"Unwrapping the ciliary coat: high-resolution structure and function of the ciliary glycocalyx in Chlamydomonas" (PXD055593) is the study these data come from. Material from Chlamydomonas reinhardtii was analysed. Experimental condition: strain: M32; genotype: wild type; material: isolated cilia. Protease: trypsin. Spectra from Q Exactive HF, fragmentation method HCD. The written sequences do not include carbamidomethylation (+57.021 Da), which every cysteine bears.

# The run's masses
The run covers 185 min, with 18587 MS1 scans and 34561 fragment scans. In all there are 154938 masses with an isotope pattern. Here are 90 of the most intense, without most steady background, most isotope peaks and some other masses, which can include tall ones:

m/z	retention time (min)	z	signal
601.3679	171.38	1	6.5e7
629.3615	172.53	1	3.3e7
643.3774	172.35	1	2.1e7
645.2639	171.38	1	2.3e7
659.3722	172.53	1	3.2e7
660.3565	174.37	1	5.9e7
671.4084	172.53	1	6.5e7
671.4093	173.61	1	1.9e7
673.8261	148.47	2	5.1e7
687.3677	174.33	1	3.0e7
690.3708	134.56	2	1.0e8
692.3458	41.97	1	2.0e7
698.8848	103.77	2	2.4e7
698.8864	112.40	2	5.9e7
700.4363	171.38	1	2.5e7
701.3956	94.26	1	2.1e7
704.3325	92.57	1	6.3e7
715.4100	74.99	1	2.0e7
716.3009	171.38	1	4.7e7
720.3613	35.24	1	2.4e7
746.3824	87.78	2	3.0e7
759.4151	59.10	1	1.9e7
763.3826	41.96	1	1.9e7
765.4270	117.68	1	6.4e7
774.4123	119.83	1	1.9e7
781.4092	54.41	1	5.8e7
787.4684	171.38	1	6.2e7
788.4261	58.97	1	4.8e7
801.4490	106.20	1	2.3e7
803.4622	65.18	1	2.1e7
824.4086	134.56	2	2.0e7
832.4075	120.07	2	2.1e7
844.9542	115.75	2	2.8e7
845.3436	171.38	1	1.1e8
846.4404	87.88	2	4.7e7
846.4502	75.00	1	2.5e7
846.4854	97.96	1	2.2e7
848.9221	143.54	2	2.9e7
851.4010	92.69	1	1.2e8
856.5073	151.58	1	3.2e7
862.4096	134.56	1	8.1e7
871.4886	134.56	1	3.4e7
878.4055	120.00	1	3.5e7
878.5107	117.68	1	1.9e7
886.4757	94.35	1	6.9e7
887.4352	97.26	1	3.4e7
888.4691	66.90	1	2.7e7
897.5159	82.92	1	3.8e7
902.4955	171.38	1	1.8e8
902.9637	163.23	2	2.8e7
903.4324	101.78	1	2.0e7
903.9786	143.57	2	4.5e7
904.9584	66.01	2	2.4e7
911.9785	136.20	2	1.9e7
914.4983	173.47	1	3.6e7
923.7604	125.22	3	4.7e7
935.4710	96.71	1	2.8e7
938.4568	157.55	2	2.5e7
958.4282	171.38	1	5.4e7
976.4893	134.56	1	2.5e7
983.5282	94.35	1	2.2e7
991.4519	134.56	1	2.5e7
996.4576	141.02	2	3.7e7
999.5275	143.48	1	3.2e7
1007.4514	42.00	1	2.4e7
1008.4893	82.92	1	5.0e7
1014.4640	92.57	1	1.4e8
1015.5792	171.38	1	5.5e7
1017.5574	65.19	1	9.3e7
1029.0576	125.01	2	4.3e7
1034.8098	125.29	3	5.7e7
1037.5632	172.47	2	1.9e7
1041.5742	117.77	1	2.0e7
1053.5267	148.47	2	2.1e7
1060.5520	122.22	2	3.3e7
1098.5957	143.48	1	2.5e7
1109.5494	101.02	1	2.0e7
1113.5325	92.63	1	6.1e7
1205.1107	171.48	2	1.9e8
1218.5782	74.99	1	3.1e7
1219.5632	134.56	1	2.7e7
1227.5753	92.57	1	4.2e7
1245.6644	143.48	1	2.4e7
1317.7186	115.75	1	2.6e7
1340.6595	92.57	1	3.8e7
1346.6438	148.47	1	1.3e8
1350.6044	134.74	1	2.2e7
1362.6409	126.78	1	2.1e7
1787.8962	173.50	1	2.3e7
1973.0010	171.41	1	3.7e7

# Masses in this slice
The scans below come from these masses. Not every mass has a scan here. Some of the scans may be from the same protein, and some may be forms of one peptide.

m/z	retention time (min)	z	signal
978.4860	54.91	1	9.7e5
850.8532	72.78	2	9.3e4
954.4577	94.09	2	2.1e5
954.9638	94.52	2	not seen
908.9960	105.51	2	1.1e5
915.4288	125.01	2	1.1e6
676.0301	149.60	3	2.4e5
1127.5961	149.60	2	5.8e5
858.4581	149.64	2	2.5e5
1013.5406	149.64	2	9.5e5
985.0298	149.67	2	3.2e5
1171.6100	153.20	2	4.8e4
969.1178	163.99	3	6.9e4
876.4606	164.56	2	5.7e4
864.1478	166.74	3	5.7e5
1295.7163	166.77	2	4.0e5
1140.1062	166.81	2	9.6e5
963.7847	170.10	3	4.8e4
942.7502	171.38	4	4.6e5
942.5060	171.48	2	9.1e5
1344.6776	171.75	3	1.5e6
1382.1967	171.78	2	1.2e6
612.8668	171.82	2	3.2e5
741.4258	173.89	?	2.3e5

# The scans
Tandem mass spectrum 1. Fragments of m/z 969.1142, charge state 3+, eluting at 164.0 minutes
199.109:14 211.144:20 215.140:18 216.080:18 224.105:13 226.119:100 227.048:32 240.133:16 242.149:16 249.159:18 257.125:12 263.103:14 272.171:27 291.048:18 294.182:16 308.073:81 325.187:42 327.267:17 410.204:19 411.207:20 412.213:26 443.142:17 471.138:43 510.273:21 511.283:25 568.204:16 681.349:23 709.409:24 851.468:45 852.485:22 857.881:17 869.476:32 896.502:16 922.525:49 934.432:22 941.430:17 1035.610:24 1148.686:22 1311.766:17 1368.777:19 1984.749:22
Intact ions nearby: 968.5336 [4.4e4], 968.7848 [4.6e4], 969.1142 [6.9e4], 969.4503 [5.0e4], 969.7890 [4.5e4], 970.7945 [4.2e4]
Identified fragments: 709.41 [y6] | 922.53 [y9 +AAA] | 1035.61 [y10 +I] | 1148.69 [y11 +L] | 1311.77 [y12 +Y] | 1368.78 [y13 +G] | 308.07 [b2 +CM[Oxidation]] | 471.14 [b3 +Y] | 443.14 [a3]
ID: CM[Oxidation]YIQSGDTSDFDGYLIAAAGHVIQR isolated at M+1 [0.65]; else CM[Oxidation]YIQ[Deamidated]SGDTSDFDGYLIAAAGHVIQR [0.25]
Deamidation and a 13C precursor both add about 1 Da.

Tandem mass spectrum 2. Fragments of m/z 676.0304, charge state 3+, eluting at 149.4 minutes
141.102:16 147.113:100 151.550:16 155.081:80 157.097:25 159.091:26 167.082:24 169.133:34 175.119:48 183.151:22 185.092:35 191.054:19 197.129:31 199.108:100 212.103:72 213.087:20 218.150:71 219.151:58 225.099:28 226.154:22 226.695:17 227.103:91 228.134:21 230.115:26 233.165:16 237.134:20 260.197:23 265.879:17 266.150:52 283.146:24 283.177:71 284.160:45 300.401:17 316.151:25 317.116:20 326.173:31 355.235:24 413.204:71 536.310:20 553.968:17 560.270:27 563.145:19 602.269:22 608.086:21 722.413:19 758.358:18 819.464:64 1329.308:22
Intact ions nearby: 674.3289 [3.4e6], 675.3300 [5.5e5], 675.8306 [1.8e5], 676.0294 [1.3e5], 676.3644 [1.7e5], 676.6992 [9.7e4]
Identified fragments: 147.11 [y1 +K] | 260.20 [y2 +I] | 536.31 [y4 +EF] | 722.41 [y6 +SV] | 819.46 [y7 +P] | 155.08 [b2 +GP] | 212.10 [b3 +G] | 413.20 [b8^2] | 266.15 [SPV-18 internal] | 284.16 [SPV internal] | 316.15 [SVE internal] | 560.27 [PSVEF internal]
ID: GPGVYDVHSPVVPSVEFIK [0.90]

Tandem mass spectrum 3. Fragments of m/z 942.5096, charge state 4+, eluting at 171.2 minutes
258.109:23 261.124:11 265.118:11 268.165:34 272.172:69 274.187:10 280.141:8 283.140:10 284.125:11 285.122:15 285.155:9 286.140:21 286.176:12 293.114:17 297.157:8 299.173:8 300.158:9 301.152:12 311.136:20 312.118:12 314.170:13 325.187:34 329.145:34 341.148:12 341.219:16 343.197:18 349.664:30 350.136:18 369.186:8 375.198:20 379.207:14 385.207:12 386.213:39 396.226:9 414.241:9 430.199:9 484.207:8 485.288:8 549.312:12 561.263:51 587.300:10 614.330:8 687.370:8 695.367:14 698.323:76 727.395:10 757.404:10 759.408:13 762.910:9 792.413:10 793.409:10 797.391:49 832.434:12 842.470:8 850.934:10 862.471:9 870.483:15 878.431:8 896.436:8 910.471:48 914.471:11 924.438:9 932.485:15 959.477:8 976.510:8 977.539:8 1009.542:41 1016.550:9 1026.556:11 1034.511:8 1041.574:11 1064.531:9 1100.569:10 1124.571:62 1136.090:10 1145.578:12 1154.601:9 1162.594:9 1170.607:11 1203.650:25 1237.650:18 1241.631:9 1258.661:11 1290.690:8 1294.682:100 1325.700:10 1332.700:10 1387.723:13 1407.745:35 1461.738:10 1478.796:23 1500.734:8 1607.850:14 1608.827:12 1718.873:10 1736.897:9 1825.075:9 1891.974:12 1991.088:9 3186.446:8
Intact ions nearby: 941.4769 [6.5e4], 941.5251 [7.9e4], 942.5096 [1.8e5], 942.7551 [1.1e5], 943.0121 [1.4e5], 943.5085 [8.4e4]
Identified fragments: 375.20 [y3 +AER] | 561.26 [y5 +GE] | 698.32 [y6 +H] | 349.66 [y6^2] | 797.39 [y7 +V] | 910.47 [y8 +L] | 1009.54 [y9 +V] | 1124.57 [y10 +D] | 1237.65 [y11 +I] | 1294.68 [y12 +G] | 1407.75 [y13 +L] | 1478.80 [y14 +A] | 1607.85 [y15 +E] | 1891.97 [y18 +GVQ] | 757.40 [y22^3] | 343.20 [b3 +LTQ] | 414.24 [b4 +A] | 341.15 [y6-17^2] | 695.37 [y13-18^2] | 1718.87 [y16-17] | 325.19 [b3-18] | 396.23 [b4-18] | 1100.57 [b10-18] | 1136.09 [b22-17^2] | 258.11 [QE internal] | 265.12 [EY-28 internal] | 280.14 [AHA internal] | 283.14 [TQA-18 internal] | 285.16 [GVQ internal] | 286.14 [GID internal] | 293.11 [EY internal] | 300.16 [EGL internal] | 301.15 [TQA internal] | 311.14 [QAE-18 internal] | 314.17 [EAL internal] | 329.15 [QAE internal] | 350.14 [YEG internal] | 379.21 [IAGH internal] | 385.21 [GIDV internal]
ID: LTQAEYEGLIAGHIAHAVGVQEALGIDVLVHGEAER isolated at M+1 [0.60]; else LTQAEYEGLIAGHIAHAVGVQ[Deamidated]EALGIDVLVHGEAER [0.25]
Deamidation and a 13C precursor both add about 1 Da.

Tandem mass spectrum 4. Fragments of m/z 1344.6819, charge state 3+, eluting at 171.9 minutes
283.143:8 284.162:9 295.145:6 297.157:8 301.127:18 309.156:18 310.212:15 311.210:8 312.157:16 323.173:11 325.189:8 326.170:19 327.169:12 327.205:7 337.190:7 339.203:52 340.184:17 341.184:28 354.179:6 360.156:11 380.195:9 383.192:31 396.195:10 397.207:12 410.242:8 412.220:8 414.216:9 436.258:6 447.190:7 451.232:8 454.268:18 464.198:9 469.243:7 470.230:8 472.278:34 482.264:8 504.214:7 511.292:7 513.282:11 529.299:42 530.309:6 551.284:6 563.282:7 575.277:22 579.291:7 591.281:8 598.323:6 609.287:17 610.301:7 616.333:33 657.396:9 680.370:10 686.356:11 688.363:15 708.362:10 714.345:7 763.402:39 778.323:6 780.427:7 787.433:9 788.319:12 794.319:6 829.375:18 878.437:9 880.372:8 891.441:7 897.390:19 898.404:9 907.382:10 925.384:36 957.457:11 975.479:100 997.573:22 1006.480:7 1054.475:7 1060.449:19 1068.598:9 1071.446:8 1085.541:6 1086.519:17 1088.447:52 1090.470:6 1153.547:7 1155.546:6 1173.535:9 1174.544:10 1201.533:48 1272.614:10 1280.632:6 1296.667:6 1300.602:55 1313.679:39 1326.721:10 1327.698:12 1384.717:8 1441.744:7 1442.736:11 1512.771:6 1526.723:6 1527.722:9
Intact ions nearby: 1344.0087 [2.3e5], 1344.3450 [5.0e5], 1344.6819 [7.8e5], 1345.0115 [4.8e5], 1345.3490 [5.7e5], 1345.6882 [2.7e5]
Identified fragments: 472.28 [y4] | 529.30 [y5 +G] | 616.33 [y6 +S] | 763.40 [y7 +F] | 878.44 [y8 +D] | 975.48 [y9 +P] | 1313.68 [y12 +PLQ] | 1384.72 [y13 +A] | 1441.74 [y14 +G] | 1512.77 [y15 +A] | 295.15 [b2 +FF] | 788.32 [b6] | 925.38 [b7 +H] | 1088.45 [b8 +Y] | 1201.53 [b9 +L] | 1300.60 [b10 +V] | 454.27 [y4-18] | 511.29 [y5-18] | 598.32 [y6-18] | 1085.54 [y10-18] | 1086.52 [y10-17] | 907.38 [b7-18] | 897.39 [a7] | 1060.45 [a8] | 1173.54 [a9] | 1272.61 [a10] | 297.16 [AGAP internal] | 310.21 [LVP internal] | 312.16 [PDV internal] | 326.17 [VPE internal] | 327.17 [GPAT internal] | 339.20 [PLQ internal] | 341.18 [PATA internal] | 360.16 [PDF internal] | 383.19 [LGPD internal] | 397.21 [PELG internal] | 410.24 [APLQ internal] | 412.22 [PATAA internal] | 414.22 [HYL internal] | 436.26 [PLQP internal] | 447.19 [PDFS internal] | 464.20 [YHY internal] | 469.24 [PATAAG internal] | 482.26 [PDVLG internal] | 504.21 [PDFSG internal] | 513.28 [HYLV internal] | 551.28 [PLQPD internal] | 609.29 [PELGPD internal] | 1174.54 [a9+i] | 1442.74 [y14+i]
ID: FFDTNYHYLVPELGPDVLGPATAAGAPLQPDFSGPLDK isolated at M+2 [0.90]

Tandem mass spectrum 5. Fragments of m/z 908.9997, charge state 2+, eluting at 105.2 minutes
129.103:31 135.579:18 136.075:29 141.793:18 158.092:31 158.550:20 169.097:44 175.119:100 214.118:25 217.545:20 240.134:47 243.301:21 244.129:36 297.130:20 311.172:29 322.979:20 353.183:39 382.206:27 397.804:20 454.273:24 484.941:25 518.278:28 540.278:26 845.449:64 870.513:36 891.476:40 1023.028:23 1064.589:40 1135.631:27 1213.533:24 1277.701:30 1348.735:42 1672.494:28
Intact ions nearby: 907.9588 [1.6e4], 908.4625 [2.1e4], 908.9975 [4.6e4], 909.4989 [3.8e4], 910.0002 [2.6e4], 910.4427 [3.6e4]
Identified fragments: 175.12 [y1 +R] | 870.51 [y8] | 1064.59 [y10 +GH] | 1135.63 [y11 +A] | 1277.70 [y13 +AA] | 1348.74 [y14 +A] | 540.28 [b7] | 158.09 [y1-17] | 214.12 [AAA internal] | 240.13 [PAA internal] | 311.17 [PAAA internal] | 382.21 [PAAAA internal]
ID: ASPAAAAAAAGHGAVVQLQR [0.90]

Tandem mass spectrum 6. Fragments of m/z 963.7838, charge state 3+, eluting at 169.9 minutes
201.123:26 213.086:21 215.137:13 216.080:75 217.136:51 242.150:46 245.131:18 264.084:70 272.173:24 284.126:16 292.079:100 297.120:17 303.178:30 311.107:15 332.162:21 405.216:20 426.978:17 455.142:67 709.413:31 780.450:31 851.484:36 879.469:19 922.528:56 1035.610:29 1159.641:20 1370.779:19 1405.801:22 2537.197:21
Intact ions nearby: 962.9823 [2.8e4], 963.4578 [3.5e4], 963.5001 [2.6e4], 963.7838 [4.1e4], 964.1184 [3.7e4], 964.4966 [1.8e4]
Identified fragments: 303.18 [y2 +QR] | 709.41 [y6] | 780.45 [y7 +A] | 851.48 [y8 +A] | 922.53 [y9 +A] | 1035.61 [y10 +I] | 292.08 [b2 +CM] | 455.14 [b3 +Y] | 264.08 [a2] | 242.15 [IQ internal] | 405.22 [YIQ internal]
ID: CMYIQSGDTSDFDGYLIAAAGHVIQR isolated at M+1 [0.75]; else CMYIQ[Deamidated]SGDTSDFDGYLIAAAGHVIQR [0.15]
Deamidation and a 13C precursor both add about 1 Da.

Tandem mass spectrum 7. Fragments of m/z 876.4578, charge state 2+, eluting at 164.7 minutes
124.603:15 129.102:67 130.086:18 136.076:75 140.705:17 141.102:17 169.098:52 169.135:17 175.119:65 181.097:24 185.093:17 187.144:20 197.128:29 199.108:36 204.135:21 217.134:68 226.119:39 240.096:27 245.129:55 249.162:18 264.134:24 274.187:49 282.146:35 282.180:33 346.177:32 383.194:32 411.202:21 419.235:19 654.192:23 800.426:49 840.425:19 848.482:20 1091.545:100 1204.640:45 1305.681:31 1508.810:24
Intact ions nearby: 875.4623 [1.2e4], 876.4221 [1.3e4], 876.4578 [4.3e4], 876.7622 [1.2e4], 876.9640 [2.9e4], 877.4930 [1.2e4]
Identified fragments: 175.12 [y1 +R] | 274.19 [y2 +V] | 800.43 [y7] | 1091.55 [y10 +GSF] | 1204.64 [y11 +I] | 1305.68 [y12 +T] | 245.13 [b2 +FP] | 346.18 [b3 +T] | 217.13 [a2]
ID: FPTTTIGSFPQTAEVR [0.99]

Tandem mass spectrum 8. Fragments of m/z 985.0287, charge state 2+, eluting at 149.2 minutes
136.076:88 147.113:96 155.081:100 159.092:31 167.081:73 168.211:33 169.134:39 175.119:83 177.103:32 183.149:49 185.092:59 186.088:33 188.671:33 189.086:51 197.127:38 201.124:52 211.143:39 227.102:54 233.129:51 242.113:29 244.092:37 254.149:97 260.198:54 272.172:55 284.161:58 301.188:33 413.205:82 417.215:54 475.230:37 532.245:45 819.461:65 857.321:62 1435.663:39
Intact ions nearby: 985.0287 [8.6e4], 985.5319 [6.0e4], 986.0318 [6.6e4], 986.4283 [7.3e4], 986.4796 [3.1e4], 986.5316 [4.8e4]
Compared with scan 2, the neutral mass is about 57.03 Da lighter. The peaks in common include that scan's y1, y2 and y7. Moved by the same mass: scan 2's b3 to 155.08 (b2 here).
Identified fragments: 147.11 [y1 +K] | 260.20 [y2 +I] | 819.46 [y7] | 155.08 [b2 +PG] | 254.15 [b3 +V] | 417.22 [b4 +Y] | 532.25 [b5 +D] | 284.16 [SPV internal] | 413.21 [PSVE internal] | 136.08 [Y immonium]
ID: PGVYDVHSPVVPSVEFIK [0.80]

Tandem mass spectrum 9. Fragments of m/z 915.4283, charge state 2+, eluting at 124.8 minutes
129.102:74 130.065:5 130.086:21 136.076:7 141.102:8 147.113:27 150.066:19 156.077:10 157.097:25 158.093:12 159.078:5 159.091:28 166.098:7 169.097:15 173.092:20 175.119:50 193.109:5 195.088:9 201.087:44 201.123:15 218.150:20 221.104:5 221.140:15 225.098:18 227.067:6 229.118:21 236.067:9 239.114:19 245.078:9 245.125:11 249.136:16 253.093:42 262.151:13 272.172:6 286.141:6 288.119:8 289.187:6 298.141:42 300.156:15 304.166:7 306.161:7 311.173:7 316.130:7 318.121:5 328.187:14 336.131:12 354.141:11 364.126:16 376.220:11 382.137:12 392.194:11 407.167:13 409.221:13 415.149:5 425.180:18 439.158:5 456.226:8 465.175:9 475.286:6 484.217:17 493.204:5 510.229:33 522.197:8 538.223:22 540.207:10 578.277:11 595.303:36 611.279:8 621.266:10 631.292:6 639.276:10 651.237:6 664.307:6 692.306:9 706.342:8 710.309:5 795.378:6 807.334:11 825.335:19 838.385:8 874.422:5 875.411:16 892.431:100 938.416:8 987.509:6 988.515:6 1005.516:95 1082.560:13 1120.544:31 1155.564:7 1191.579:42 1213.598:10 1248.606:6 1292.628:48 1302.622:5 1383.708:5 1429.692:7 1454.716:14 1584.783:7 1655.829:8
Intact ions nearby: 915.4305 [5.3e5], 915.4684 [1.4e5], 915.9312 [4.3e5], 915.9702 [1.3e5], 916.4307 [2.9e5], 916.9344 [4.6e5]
Identified fragments: 175.12 [y1 +R] | 262.15 [y2 +S] | 409.22 [y3 +F] | 595.30 [y4 +W] | 795.38 [y6 +AE] | 892.43 [y7 +P] | 1005.52 [y8 +I] | 1120.54 [y9 +D] | 1191.58 [y10 +A] | 1292.63 [y11 +T] | 1429.69 [y12 +H] | 157.10 [b2 +GV] | 286.14 [b3 +E] | 538.22 [b5 +DH] | 639.28 [b6 +T] | 710.31 [b7 +A] | 825.34 [b8 +D] | 938.42 [b9 +I] | 158.09 [y1-17] | 245.13 [y2-17] | 392.19 [y3-17] | 578.28 [y4-17] | 874.42 [y7-18] | 875.41 [y7-17] | 987.51 [y8-18] | 621.27 [b6-18] | 692.31 [b7-18] | 807.33 [b8-18] | 129.10 [a2] | 510.23 [a5] | 611.28 [a6] | 141.10 [PA-28 internal] | 169.10 [PA internal] | 173.09 [TA internal] | 201.09 [AE internal] | 201.12 [VE-28 internal] | 221.10 [HT-18 internal] | 225.10 [DH-28 internal] | 227.07 [ED-18 internal] | 229.12 [VE internal] | 239.11 [HT internal] | 245.08 [ED internal] | 253.09 [DH internal] | 288.12 [TAD internal] | 298.14 [PAE internal] | 300.16 [ADI internal] | 316.13 [EW internal] | 336.13 [DHT-18 internal] | 354.14 [DHT internal] | 364.13 [EDH-18 internal] | 382.14 [EDH internal] | 425.18 [DHTA internal] | 484.22 [PAEW internal] | 631.29 [PAEWF internal] | 159.09 [W immonium] | 988.52 [y8-18+i]
ID: GVEDHTADIPAEWFSR [0.99]

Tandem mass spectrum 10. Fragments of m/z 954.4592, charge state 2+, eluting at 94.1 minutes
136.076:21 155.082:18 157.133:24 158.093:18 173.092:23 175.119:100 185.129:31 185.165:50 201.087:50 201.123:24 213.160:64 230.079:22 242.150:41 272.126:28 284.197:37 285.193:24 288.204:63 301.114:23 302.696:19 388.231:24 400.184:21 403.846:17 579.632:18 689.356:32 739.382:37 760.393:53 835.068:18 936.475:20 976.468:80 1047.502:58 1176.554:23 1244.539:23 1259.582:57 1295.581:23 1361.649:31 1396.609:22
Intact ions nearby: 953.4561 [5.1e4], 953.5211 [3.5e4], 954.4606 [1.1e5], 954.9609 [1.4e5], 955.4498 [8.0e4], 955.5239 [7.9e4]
Identified fragments: 175.12 [y1 +R] | 388.23 [y4 +AAA] | 689.36 [y7 +ATE] | 760.39 [y8 +A] | 976.47 [y10 +SE] | 1047.50 [y11 +A] | 1176.55 [y12 +E] | 213.16 [b2 +VL] | 284.20 [b3 +A] | 158.09 [y1-17] | 1259.58 [y13-64] | 185.17 [a2] | 155.08 [AT-18 internal] | 157.13 [LA-28 internal] | 173.09 [AT internal] | 185.13 [LA internal] | 201.09 [AE internal] | 272.13 [AEA internal]
ID: VLAEATM[Oxidation]EASEAATEAAAR [0.99]

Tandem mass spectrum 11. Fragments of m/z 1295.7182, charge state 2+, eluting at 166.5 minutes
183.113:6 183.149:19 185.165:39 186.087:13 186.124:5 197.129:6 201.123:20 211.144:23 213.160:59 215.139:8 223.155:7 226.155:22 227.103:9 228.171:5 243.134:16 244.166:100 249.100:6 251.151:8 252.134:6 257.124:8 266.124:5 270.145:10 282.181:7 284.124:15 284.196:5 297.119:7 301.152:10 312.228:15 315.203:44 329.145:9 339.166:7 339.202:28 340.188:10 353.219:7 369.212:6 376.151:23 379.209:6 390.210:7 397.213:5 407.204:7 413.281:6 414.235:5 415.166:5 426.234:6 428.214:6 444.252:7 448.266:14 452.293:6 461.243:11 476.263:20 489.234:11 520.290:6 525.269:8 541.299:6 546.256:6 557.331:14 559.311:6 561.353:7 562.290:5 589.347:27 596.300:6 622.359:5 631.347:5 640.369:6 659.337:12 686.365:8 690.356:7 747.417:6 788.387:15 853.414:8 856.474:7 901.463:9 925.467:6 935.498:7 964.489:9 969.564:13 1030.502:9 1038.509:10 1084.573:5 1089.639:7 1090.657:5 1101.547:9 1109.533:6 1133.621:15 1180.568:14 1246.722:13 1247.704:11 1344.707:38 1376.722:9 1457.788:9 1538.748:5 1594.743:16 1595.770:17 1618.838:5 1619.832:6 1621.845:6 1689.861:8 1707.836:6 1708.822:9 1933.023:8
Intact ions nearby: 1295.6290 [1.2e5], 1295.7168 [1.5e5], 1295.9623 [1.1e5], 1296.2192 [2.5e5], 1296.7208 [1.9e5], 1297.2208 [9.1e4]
Identified fragments: 244.17 [y2 +PK] | 315.20 [y3 +A] | 444.25 [y4 +E] | 557.33 [y5 +L] | 686.37 [y6 +E] | 856.47 [y8 +GL] | 969.56 [y9 +L] | 1084.57 [y10 +D] | 1344.71 [y12 +PY] | 1457.79 [y13 +L] | 1933.02 [y17] | 213.16 [b2 +LV] | 312.23 [b3 +V] | 413.28 [b4 +T] | 1133.62 [b11] | 1246.72 [b12 +L] | 1621.85 [b15 +PYD] | 226.16 [y2-18] | 426.23 [y4-18] | 640.37 [b7-18] | 185.17 [a2] | 282.18 [APL internal] | 284.20 [LGL internal] | 339.20 [PLQ internal] | 369.21 [SAPL internal] | 376.15 [PYD internal] | 379.21 [LQH internal] | 476.26 [PLQH internal] | 489.23 [LPYD internal] | 546.26 [PYDLG internal] | 589.35 [PLQHL internal] | 659.34 [PYDLGL internal]
ID: LVVTSSAPLQHLPYDLGLELEAPK [0.99]

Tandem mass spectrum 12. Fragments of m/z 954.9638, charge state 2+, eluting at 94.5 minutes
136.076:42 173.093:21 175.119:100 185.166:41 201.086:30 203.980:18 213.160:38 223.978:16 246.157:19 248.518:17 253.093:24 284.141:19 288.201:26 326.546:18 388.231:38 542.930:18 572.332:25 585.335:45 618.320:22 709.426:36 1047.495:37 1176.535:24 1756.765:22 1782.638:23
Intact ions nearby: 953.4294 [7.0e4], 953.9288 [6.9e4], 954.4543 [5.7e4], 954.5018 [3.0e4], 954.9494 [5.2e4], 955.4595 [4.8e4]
Identified fragments: 175.12 [y1 +R] | 246.16 [y2 +A] | 388.23 [y4 +AA] | 618.32 [y6 +TE] | 1047.50 [y11] | 1176.54 [y12 +E] | 213.16 [b2 +VL] | 585.34 [b6] | 185.17 [a2] | 173.09 [AT internal] | 201.09 [AE internal]
ID: VLAEATM[Oxidation]EASEAATEAAAR isolated at M+1 [0.90]

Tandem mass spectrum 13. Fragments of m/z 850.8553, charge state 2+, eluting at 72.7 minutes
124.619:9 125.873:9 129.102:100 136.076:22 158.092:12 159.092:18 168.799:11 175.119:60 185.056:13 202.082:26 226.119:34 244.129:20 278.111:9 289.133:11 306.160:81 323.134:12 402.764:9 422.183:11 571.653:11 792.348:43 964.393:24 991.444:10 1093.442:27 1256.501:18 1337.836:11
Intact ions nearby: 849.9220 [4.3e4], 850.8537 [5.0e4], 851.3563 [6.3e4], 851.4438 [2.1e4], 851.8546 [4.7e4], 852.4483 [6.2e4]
Identified fragments: 175.12 [y1 +R] | 306.16 [y2 +M] | 792.35 [y6] | 964.39 [y8 +GD] | 1093.44 [y9 +E] | 1256.50 [y10 +Y] | 202.08 [b2 +NS] | 158.09 [y1-17] | 289.13 [y2-17] | 185.06 [b2-17] | 244.13 [DK internal] | 136.08 [Y immonium] | 159.09 [W immonium]
ID: NSDKYEGDWANDMR [0.99]

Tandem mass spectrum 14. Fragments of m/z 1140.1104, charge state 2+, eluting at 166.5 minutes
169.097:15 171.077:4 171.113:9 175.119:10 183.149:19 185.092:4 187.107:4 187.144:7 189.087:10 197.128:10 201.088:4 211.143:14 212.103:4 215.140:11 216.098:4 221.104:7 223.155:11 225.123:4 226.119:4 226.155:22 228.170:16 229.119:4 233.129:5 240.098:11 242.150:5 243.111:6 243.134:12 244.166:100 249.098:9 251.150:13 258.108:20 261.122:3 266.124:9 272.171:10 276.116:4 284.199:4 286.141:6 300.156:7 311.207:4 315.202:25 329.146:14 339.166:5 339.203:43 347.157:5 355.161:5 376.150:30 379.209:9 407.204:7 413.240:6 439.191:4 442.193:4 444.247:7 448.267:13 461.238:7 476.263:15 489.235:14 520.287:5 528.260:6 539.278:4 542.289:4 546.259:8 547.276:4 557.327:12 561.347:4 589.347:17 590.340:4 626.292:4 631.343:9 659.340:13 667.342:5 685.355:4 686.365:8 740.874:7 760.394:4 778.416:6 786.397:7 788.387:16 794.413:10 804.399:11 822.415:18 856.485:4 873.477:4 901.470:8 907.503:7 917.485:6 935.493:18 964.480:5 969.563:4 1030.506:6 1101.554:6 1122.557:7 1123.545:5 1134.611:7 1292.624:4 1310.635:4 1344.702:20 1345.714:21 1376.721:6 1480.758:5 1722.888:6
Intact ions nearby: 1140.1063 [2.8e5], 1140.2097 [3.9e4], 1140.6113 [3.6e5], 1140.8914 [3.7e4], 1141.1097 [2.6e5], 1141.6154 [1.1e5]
Relative to scan 11, the neutral mass is about 311.22 Da lighter. Recurring here: scan 11's y2, y3, y4, y5, y6, y8, y9 and y12. Shifted by that mass: that scan's b11 to 822.42 (b8 here), b12 to 935.49 (b9 here), b15 to 1310.64 (b12 here).
Identified fragments: 244.17 [y2 +PK] | 315.20 [y3 +A] | 444.25 [y4 +E] | 557.33 [y5 +L] | 686.37 [y6 +E] | 856.49 [y8 +GL] | 969.56 [y9 +L] | 1344.70 [y12 +PYD] | 189.09 [b2 +TS] | 276.12 [b3 +S] | 347.16 [b4 +A] | 685.36 [b7 +PLQ] | 822.42 [b8 +H] | 935.49 [b9 +L] | 1310.64 [b12 +PYD] | 1480.76 [b14 +LG] | 740.87 [b14^2] | 1722.89 [b16 +LE] | 226.16 [y2-18] | 171.08 [b2-18] | 258.11 [b3-18] | 329.15 [b4-18] | 539.28 [b6-18] | 667.34 [b7-18] | 804.40 [b8-18] | 917.49 [b9-18] | 1292.62 [b12-18] | 794.41 [a8] | 907.50 [a9] | 284.20 [LGL internal] | 286.14 [DLG internal] | 300.16 [GLE internal] | 339.20 [PLQ internal] | 376.15 [PYD internal] | 379.21 [LQH internal] | 413.24 [LGLE internal] | 476.26 [PLQH internal] | 489.24 [LPYD internal] | 546.26 [PYDLG internal] | 589.35 [PLQHL internal] | 659.34 [PYDLGL internal] | 1345.71 [y12+i]
ID: TSSAPLQHLPYDLGLELEAPK [0.99]

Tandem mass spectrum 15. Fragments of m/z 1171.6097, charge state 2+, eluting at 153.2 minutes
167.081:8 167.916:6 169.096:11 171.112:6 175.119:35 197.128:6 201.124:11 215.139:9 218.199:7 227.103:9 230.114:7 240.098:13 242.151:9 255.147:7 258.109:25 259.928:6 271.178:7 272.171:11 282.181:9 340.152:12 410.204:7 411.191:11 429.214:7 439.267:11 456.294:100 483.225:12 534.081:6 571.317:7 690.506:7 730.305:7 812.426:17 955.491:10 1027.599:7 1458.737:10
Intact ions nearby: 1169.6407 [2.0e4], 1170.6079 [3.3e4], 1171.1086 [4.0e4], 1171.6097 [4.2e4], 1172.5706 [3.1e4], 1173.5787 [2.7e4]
Identified fragments: 175.12 [y1 +R] | 456.29 [y4 +PAL] | 571.32 [y5 +D] | 258.11 [b2 +QE] | 271.18 [y2-17] | 439.27 [y4-17] | 240.10 [b2-18] | 340.15 [b3-17] | 410.20 [b4-18] | 411.19 [b4-17] | 230.11 [a2] | 169.10 [PA internal] | 171.11 [VA internal] | 197.13 [TI-18 internal] | 215.14 [TI internal] | 242.15 [IQ internal] | 282.18 [PAL internal]
ID: QEVAALEAAGCTIIQVDDPALR isolated at M+2 [0.55]; else QEVAALEAAGCTIIQ[Deamidated]VDDPALR isolated at M+1 [0.05]
Deamidation and a 13C precursor both add about 1 Da.

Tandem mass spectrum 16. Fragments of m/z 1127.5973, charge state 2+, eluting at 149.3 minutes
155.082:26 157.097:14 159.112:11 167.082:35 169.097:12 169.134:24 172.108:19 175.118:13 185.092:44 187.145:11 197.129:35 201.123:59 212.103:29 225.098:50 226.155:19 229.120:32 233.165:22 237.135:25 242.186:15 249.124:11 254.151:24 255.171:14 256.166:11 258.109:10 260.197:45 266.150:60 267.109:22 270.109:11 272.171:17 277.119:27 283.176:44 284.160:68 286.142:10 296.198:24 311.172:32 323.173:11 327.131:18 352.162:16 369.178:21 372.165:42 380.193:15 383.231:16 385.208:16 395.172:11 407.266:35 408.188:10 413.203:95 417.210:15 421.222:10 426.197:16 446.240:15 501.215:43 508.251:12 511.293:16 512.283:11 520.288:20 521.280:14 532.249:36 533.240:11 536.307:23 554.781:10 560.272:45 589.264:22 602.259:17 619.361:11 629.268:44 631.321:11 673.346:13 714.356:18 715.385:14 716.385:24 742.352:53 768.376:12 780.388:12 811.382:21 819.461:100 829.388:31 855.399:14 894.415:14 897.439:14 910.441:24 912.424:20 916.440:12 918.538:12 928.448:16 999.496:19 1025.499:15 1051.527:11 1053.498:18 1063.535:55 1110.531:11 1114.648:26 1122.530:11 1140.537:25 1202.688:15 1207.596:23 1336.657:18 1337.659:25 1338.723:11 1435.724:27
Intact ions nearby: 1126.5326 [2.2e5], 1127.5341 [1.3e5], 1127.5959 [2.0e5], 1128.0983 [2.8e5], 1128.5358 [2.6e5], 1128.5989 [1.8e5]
Compared with scan 2, this peptide measures about 228.11 Da heavier. The two peak together, so the shorter may have broken off the longer in the ion source. Recurring here: scan 2's y2, y4 and y7.
Identified fragments: 260.20 [y2 +IK] | 407.27 [y3 +F] | 536.31 [y4 +E] | 819.46 [y7 +PSV] | 918.54 [y8 +V] | 1114.65 [y10 +PV] | 1338.72 [y12 +HS] | 229.12 [b2 +DI] | 286.14 [b3 +G] | 916.44 [b9] | 1053.50 [b10 +H] | 1140.54 [b11 +S] | 1336.66 [b13 +PV] | 1435.72 [b14 +V] | 242.19 [y2-18] | 521.28 [b6-18] | 1122.53 [b11-18] | 201.12 [a2] | 1025.50 [a10] | 212.10 [GPG internal] | 254.15 [PGV internal] | 266.15 [SPV-18 internal] | 284.16 [SPV internal] | 296.20 [PVV internal] | 311.17 [GPGV internal] | 352.16 [DVH internal] | 383.23 [SPVV internal] | 413.20 [PSVE internal] | 421.22 [VHSP internal] | 560.27 [PSVEF internal] | 1337.66 [b13+i]
ID: DIGPGVYDVHSPVVPSVEFIK [0.99]

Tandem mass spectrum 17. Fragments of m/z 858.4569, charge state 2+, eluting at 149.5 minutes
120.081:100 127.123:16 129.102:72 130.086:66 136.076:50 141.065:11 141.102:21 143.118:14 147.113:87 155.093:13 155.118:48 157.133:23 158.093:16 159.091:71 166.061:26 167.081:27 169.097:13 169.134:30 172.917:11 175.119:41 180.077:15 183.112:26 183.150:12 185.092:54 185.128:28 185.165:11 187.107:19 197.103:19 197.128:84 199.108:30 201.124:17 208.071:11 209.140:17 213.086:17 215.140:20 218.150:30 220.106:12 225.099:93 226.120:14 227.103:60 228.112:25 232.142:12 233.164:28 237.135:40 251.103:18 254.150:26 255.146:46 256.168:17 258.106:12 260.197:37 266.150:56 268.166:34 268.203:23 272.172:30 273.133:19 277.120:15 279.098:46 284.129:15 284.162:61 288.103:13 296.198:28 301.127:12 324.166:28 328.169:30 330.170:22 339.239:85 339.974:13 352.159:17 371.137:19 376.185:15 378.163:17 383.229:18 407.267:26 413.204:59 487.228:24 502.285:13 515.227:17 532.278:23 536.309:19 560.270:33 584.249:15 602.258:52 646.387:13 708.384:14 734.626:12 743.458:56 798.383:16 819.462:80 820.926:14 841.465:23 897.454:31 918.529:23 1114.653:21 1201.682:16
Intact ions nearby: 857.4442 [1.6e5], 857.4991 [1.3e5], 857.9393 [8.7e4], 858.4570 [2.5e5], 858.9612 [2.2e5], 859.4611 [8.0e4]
Relative to scan 2, this peptide measures about 310.17 Da lighter. Recurring here: that scan's y1, y2, y4 and y7.
Identified fragments: 147.11 [y1 +K] | 260.20 [y2 +I] | 407.27 [y3 +F] | 536.31 [y4 +E] | 819.46 [y7 +PSV] | 918.53 [y8 +V] | 1114.65 [y10 +PV] | 1201.68 [y11 +S] | 279.10 [b2 +YD] | 378.16 [b3 +V] | 515.23 [b4 +H] | 602.26 [b5 +S] | 798.38 [b7 +PV] | 897.45 [b8 +V] | 129.10 [y1-18] | 130.09 [y1-17] | 584.25 [b5-18] | 251.10 [a2] | 487.23 [a4] | 266.15 [SPV-18 internal] | 284.16 [SPV internal] | 296.20 [PVV internal] | 324.17 [VHS internal] | 352.16 [DVH internal] | 376.19 [VEF internal] | 383.23 [SPVV internal] | 413.20 [PSVE internal] | 560.27 [PSVEF internal] | 120.08 [F immonium] | 136.08 [Y immonium]
ID: YDVHSPVVPSVEFIK [0.99]

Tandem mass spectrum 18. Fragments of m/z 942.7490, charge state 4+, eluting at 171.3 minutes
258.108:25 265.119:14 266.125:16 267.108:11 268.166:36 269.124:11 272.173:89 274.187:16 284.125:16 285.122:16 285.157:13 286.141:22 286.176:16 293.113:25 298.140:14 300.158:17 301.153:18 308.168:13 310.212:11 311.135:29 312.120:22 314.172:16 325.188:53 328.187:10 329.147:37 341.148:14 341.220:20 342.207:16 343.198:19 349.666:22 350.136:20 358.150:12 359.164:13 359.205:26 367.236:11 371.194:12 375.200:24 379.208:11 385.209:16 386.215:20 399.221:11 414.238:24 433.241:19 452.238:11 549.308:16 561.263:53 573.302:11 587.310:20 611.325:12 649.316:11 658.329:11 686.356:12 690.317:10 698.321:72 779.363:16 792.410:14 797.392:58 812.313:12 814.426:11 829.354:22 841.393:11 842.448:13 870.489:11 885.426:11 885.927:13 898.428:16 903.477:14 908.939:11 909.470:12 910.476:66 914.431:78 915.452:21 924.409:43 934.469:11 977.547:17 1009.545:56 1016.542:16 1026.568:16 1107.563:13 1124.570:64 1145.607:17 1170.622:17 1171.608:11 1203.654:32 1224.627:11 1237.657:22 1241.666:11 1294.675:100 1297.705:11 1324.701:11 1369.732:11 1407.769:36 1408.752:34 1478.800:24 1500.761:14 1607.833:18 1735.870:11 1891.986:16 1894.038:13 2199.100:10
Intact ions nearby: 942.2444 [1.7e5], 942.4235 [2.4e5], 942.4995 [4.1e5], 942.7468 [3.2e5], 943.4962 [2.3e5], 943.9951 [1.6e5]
Identified fragments: 375.20 [y3 +AER] | 561.26 [y5 +GE] | 698.32 [y6 +H] | 349.67 [y6^2] | 797.39 [y7 +V] | 910.48 [y8 +L] | 1009.55 [y9 +V] | 1124.57 [y10 +D] | 1237.66 [y11 +I] | 1294.68 [y12 +G] | 1407.77 [y13 +L] | 1478.80 [y14 +A] | 1607.83 [y15 +E] | 1891.99 [y18 +GVQ] | 1324.70 [y26^2] | 343.20 [b3 +LTQ] | 414.24 [b4 +A] | 341.15 [y6-17^2] | 909.47 [y17-17^2] | 325.19 [b3-18] | 1171.61 [b11-18] | 258.11 [GEA internal] | 266.13 [AGH internal] | 285.16 [GVQ internal] | 286.14 [GID internal] | 300.16 [EGL internal] | 301.15 [TQA internal] | 311.14 [QAE-18 internal] | 314.17 [EAL internal] | 328.19 [IDV internal] | 329.15 [QAE internal] | 350.14 [YEG internal] | 371.19 [EALG internal] | 379.21 [IAGH internal] | 385.21 [GIDV internal]
ID: LTQAEYEGLIAGHIAHAVGVQEALGIDVLVHGEAER isolated at M+2 [0.90]

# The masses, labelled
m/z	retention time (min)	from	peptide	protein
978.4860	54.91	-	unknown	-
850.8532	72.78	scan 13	NSDKYEGDWANDMR	MORN repeat-containing protein 3 (A0A2K3DJP7)
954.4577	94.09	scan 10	VLAEATM[Oxidation]EASEAATEAAAR	MORN repeat-containing protein 3 (A0A2K3DJP7)
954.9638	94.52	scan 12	VLAEATM[Oxidation]EASEAATEAAAR isolated at M+1	MORN repeat-containing protein 3 (A0A2K3DJP7)
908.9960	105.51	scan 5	ASPAAAAAAAGHGAVVQLQR	5-methyltetrahydropteroyltriglutamate--homocysteine S-methyltransferase (A8JH37)
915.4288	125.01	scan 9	GVEDHTADIPAEWFSR	5-methyltetrahydropteroyltriglutamate--homocysteine S-methyltransferase (A8JH37)
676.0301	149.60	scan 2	GPGVYDVHSPVVPSVEFIK	5-methyltetrahydropteroyltriglutamate--homocysteine S-methyltransferase (A8JH37)
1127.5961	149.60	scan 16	DIGPGVYDVHSPVVPSVEFIK	5-methyltetrahydropteroyltriglutamate--homocysteine S-methyltransferase (A8JH37)
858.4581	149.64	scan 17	YDVHSPVVPSVEFIK	5-methyltetrahydropteroyltriglutamate--homocysteine S-methyltransferase (A8JH37)
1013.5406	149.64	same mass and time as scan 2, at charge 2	GPGVYDVHSPVVPSVEFIK	5-methyltetrahydropteroyltriglutamate--homocysteine S-methyltransferase (A8JH37)
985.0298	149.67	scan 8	PGVYDVHSPVVPSVEFIK (uncertain)	5-methyltetrahydropteroyltriglutamate--homocysteine S-methyltransferase (A8JH37), if the peptide is right
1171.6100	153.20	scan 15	QEVAALEAAGCTIIQVDDPALR isolated at M+2 (uncertain)	5-methyltetrahydropteroyltriglutamate--homocysteine S-methyltransferase (A8JH37), if the peptide is right
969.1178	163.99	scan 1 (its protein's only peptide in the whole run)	CM[Oxidation]YIQSGDTSDFDGYLIAAAGHVIQR isolated at M+1 (uncertain)	Nuclear gene (Q39605) (rests on one peptide)
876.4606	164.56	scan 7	FPTTTIGSFPQTAEVR	5-methyltetrahydropteroyltriglutamate--homocysteine S-methyltransferase (A8JH37)
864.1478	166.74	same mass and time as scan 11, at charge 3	LVVTSSAPLQHLPYDLGLELEAPK	5-methyltetrahydropteroyltriglutamate--homocysteine S-methyltransferase (A8JH37)
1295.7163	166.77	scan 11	LVVTSSAPLQHLPYDLGLELEAPK	5-methyltetrahydropteroyltriglutamate--homocysteine S-methyltransferase (A8JH37)
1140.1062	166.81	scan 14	TSSAPLQHLPYDLGLELEAPK	5-methyltetrahydropteroyltriglutamate--homocysteine S-methyltransferase (A8JH37)
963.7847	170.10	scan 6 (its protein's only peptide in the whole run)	CMYIQSGDTSDFDGYLIAAAGHVIQR isolated at M+1 (uncertain)	Nuclear gene (Q39605) (rests on one peptide)
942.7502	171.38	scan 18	LTQAEYEGLIAGHIAHAVGVQEALGIDVLVHGEAER isolated at M+2	5-methyltetrahydropteroyltriglutamate--homocysteine S-methyltransferase (A8JH37)
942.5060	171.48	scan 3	LTQAEYEGLIAGHIAHAVGVQEALGIDVLVHGEAER isolated at M+1 (uncertain)	5-methyltetrahydropteroyltriglutamate--homocysteine S-methyltransferase (A8JH37)
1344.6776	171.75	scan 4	FFDTNYHYLVPELGPDVLGPATAAGAPLQPDFSGPLDK isolated at M+2	5-methyltetrahydropteroyltriglutamate--homocysteine S-methyltransferase (A8JH37)
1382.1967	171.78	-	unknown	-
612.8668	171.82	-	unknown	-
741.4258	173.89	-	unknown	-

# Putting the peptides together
- Scans 2, 3, 4, 5, 7, 9, 11, 14, 16, 17 and 18: 10 peptides of 5-methyltetrahydropteroyltriglutamate--homocysteine S-methyltransferase (CHLRE_03g180750v5, A8JH37). These scans cover residues 109-146, 331-354, 388-407, 413-428, 445-460, 471-506 and 704-724 of its 815 residues. Scans 8 and 15 may belong here too.
- Scans 10, 12 and 13: 2 peptides of MORN repeat-containing protein 3 (CHLRE_07g328350v5, A0A2K3DJP7). These scans cover residues 66-79 and 236-254 of its 256 residues.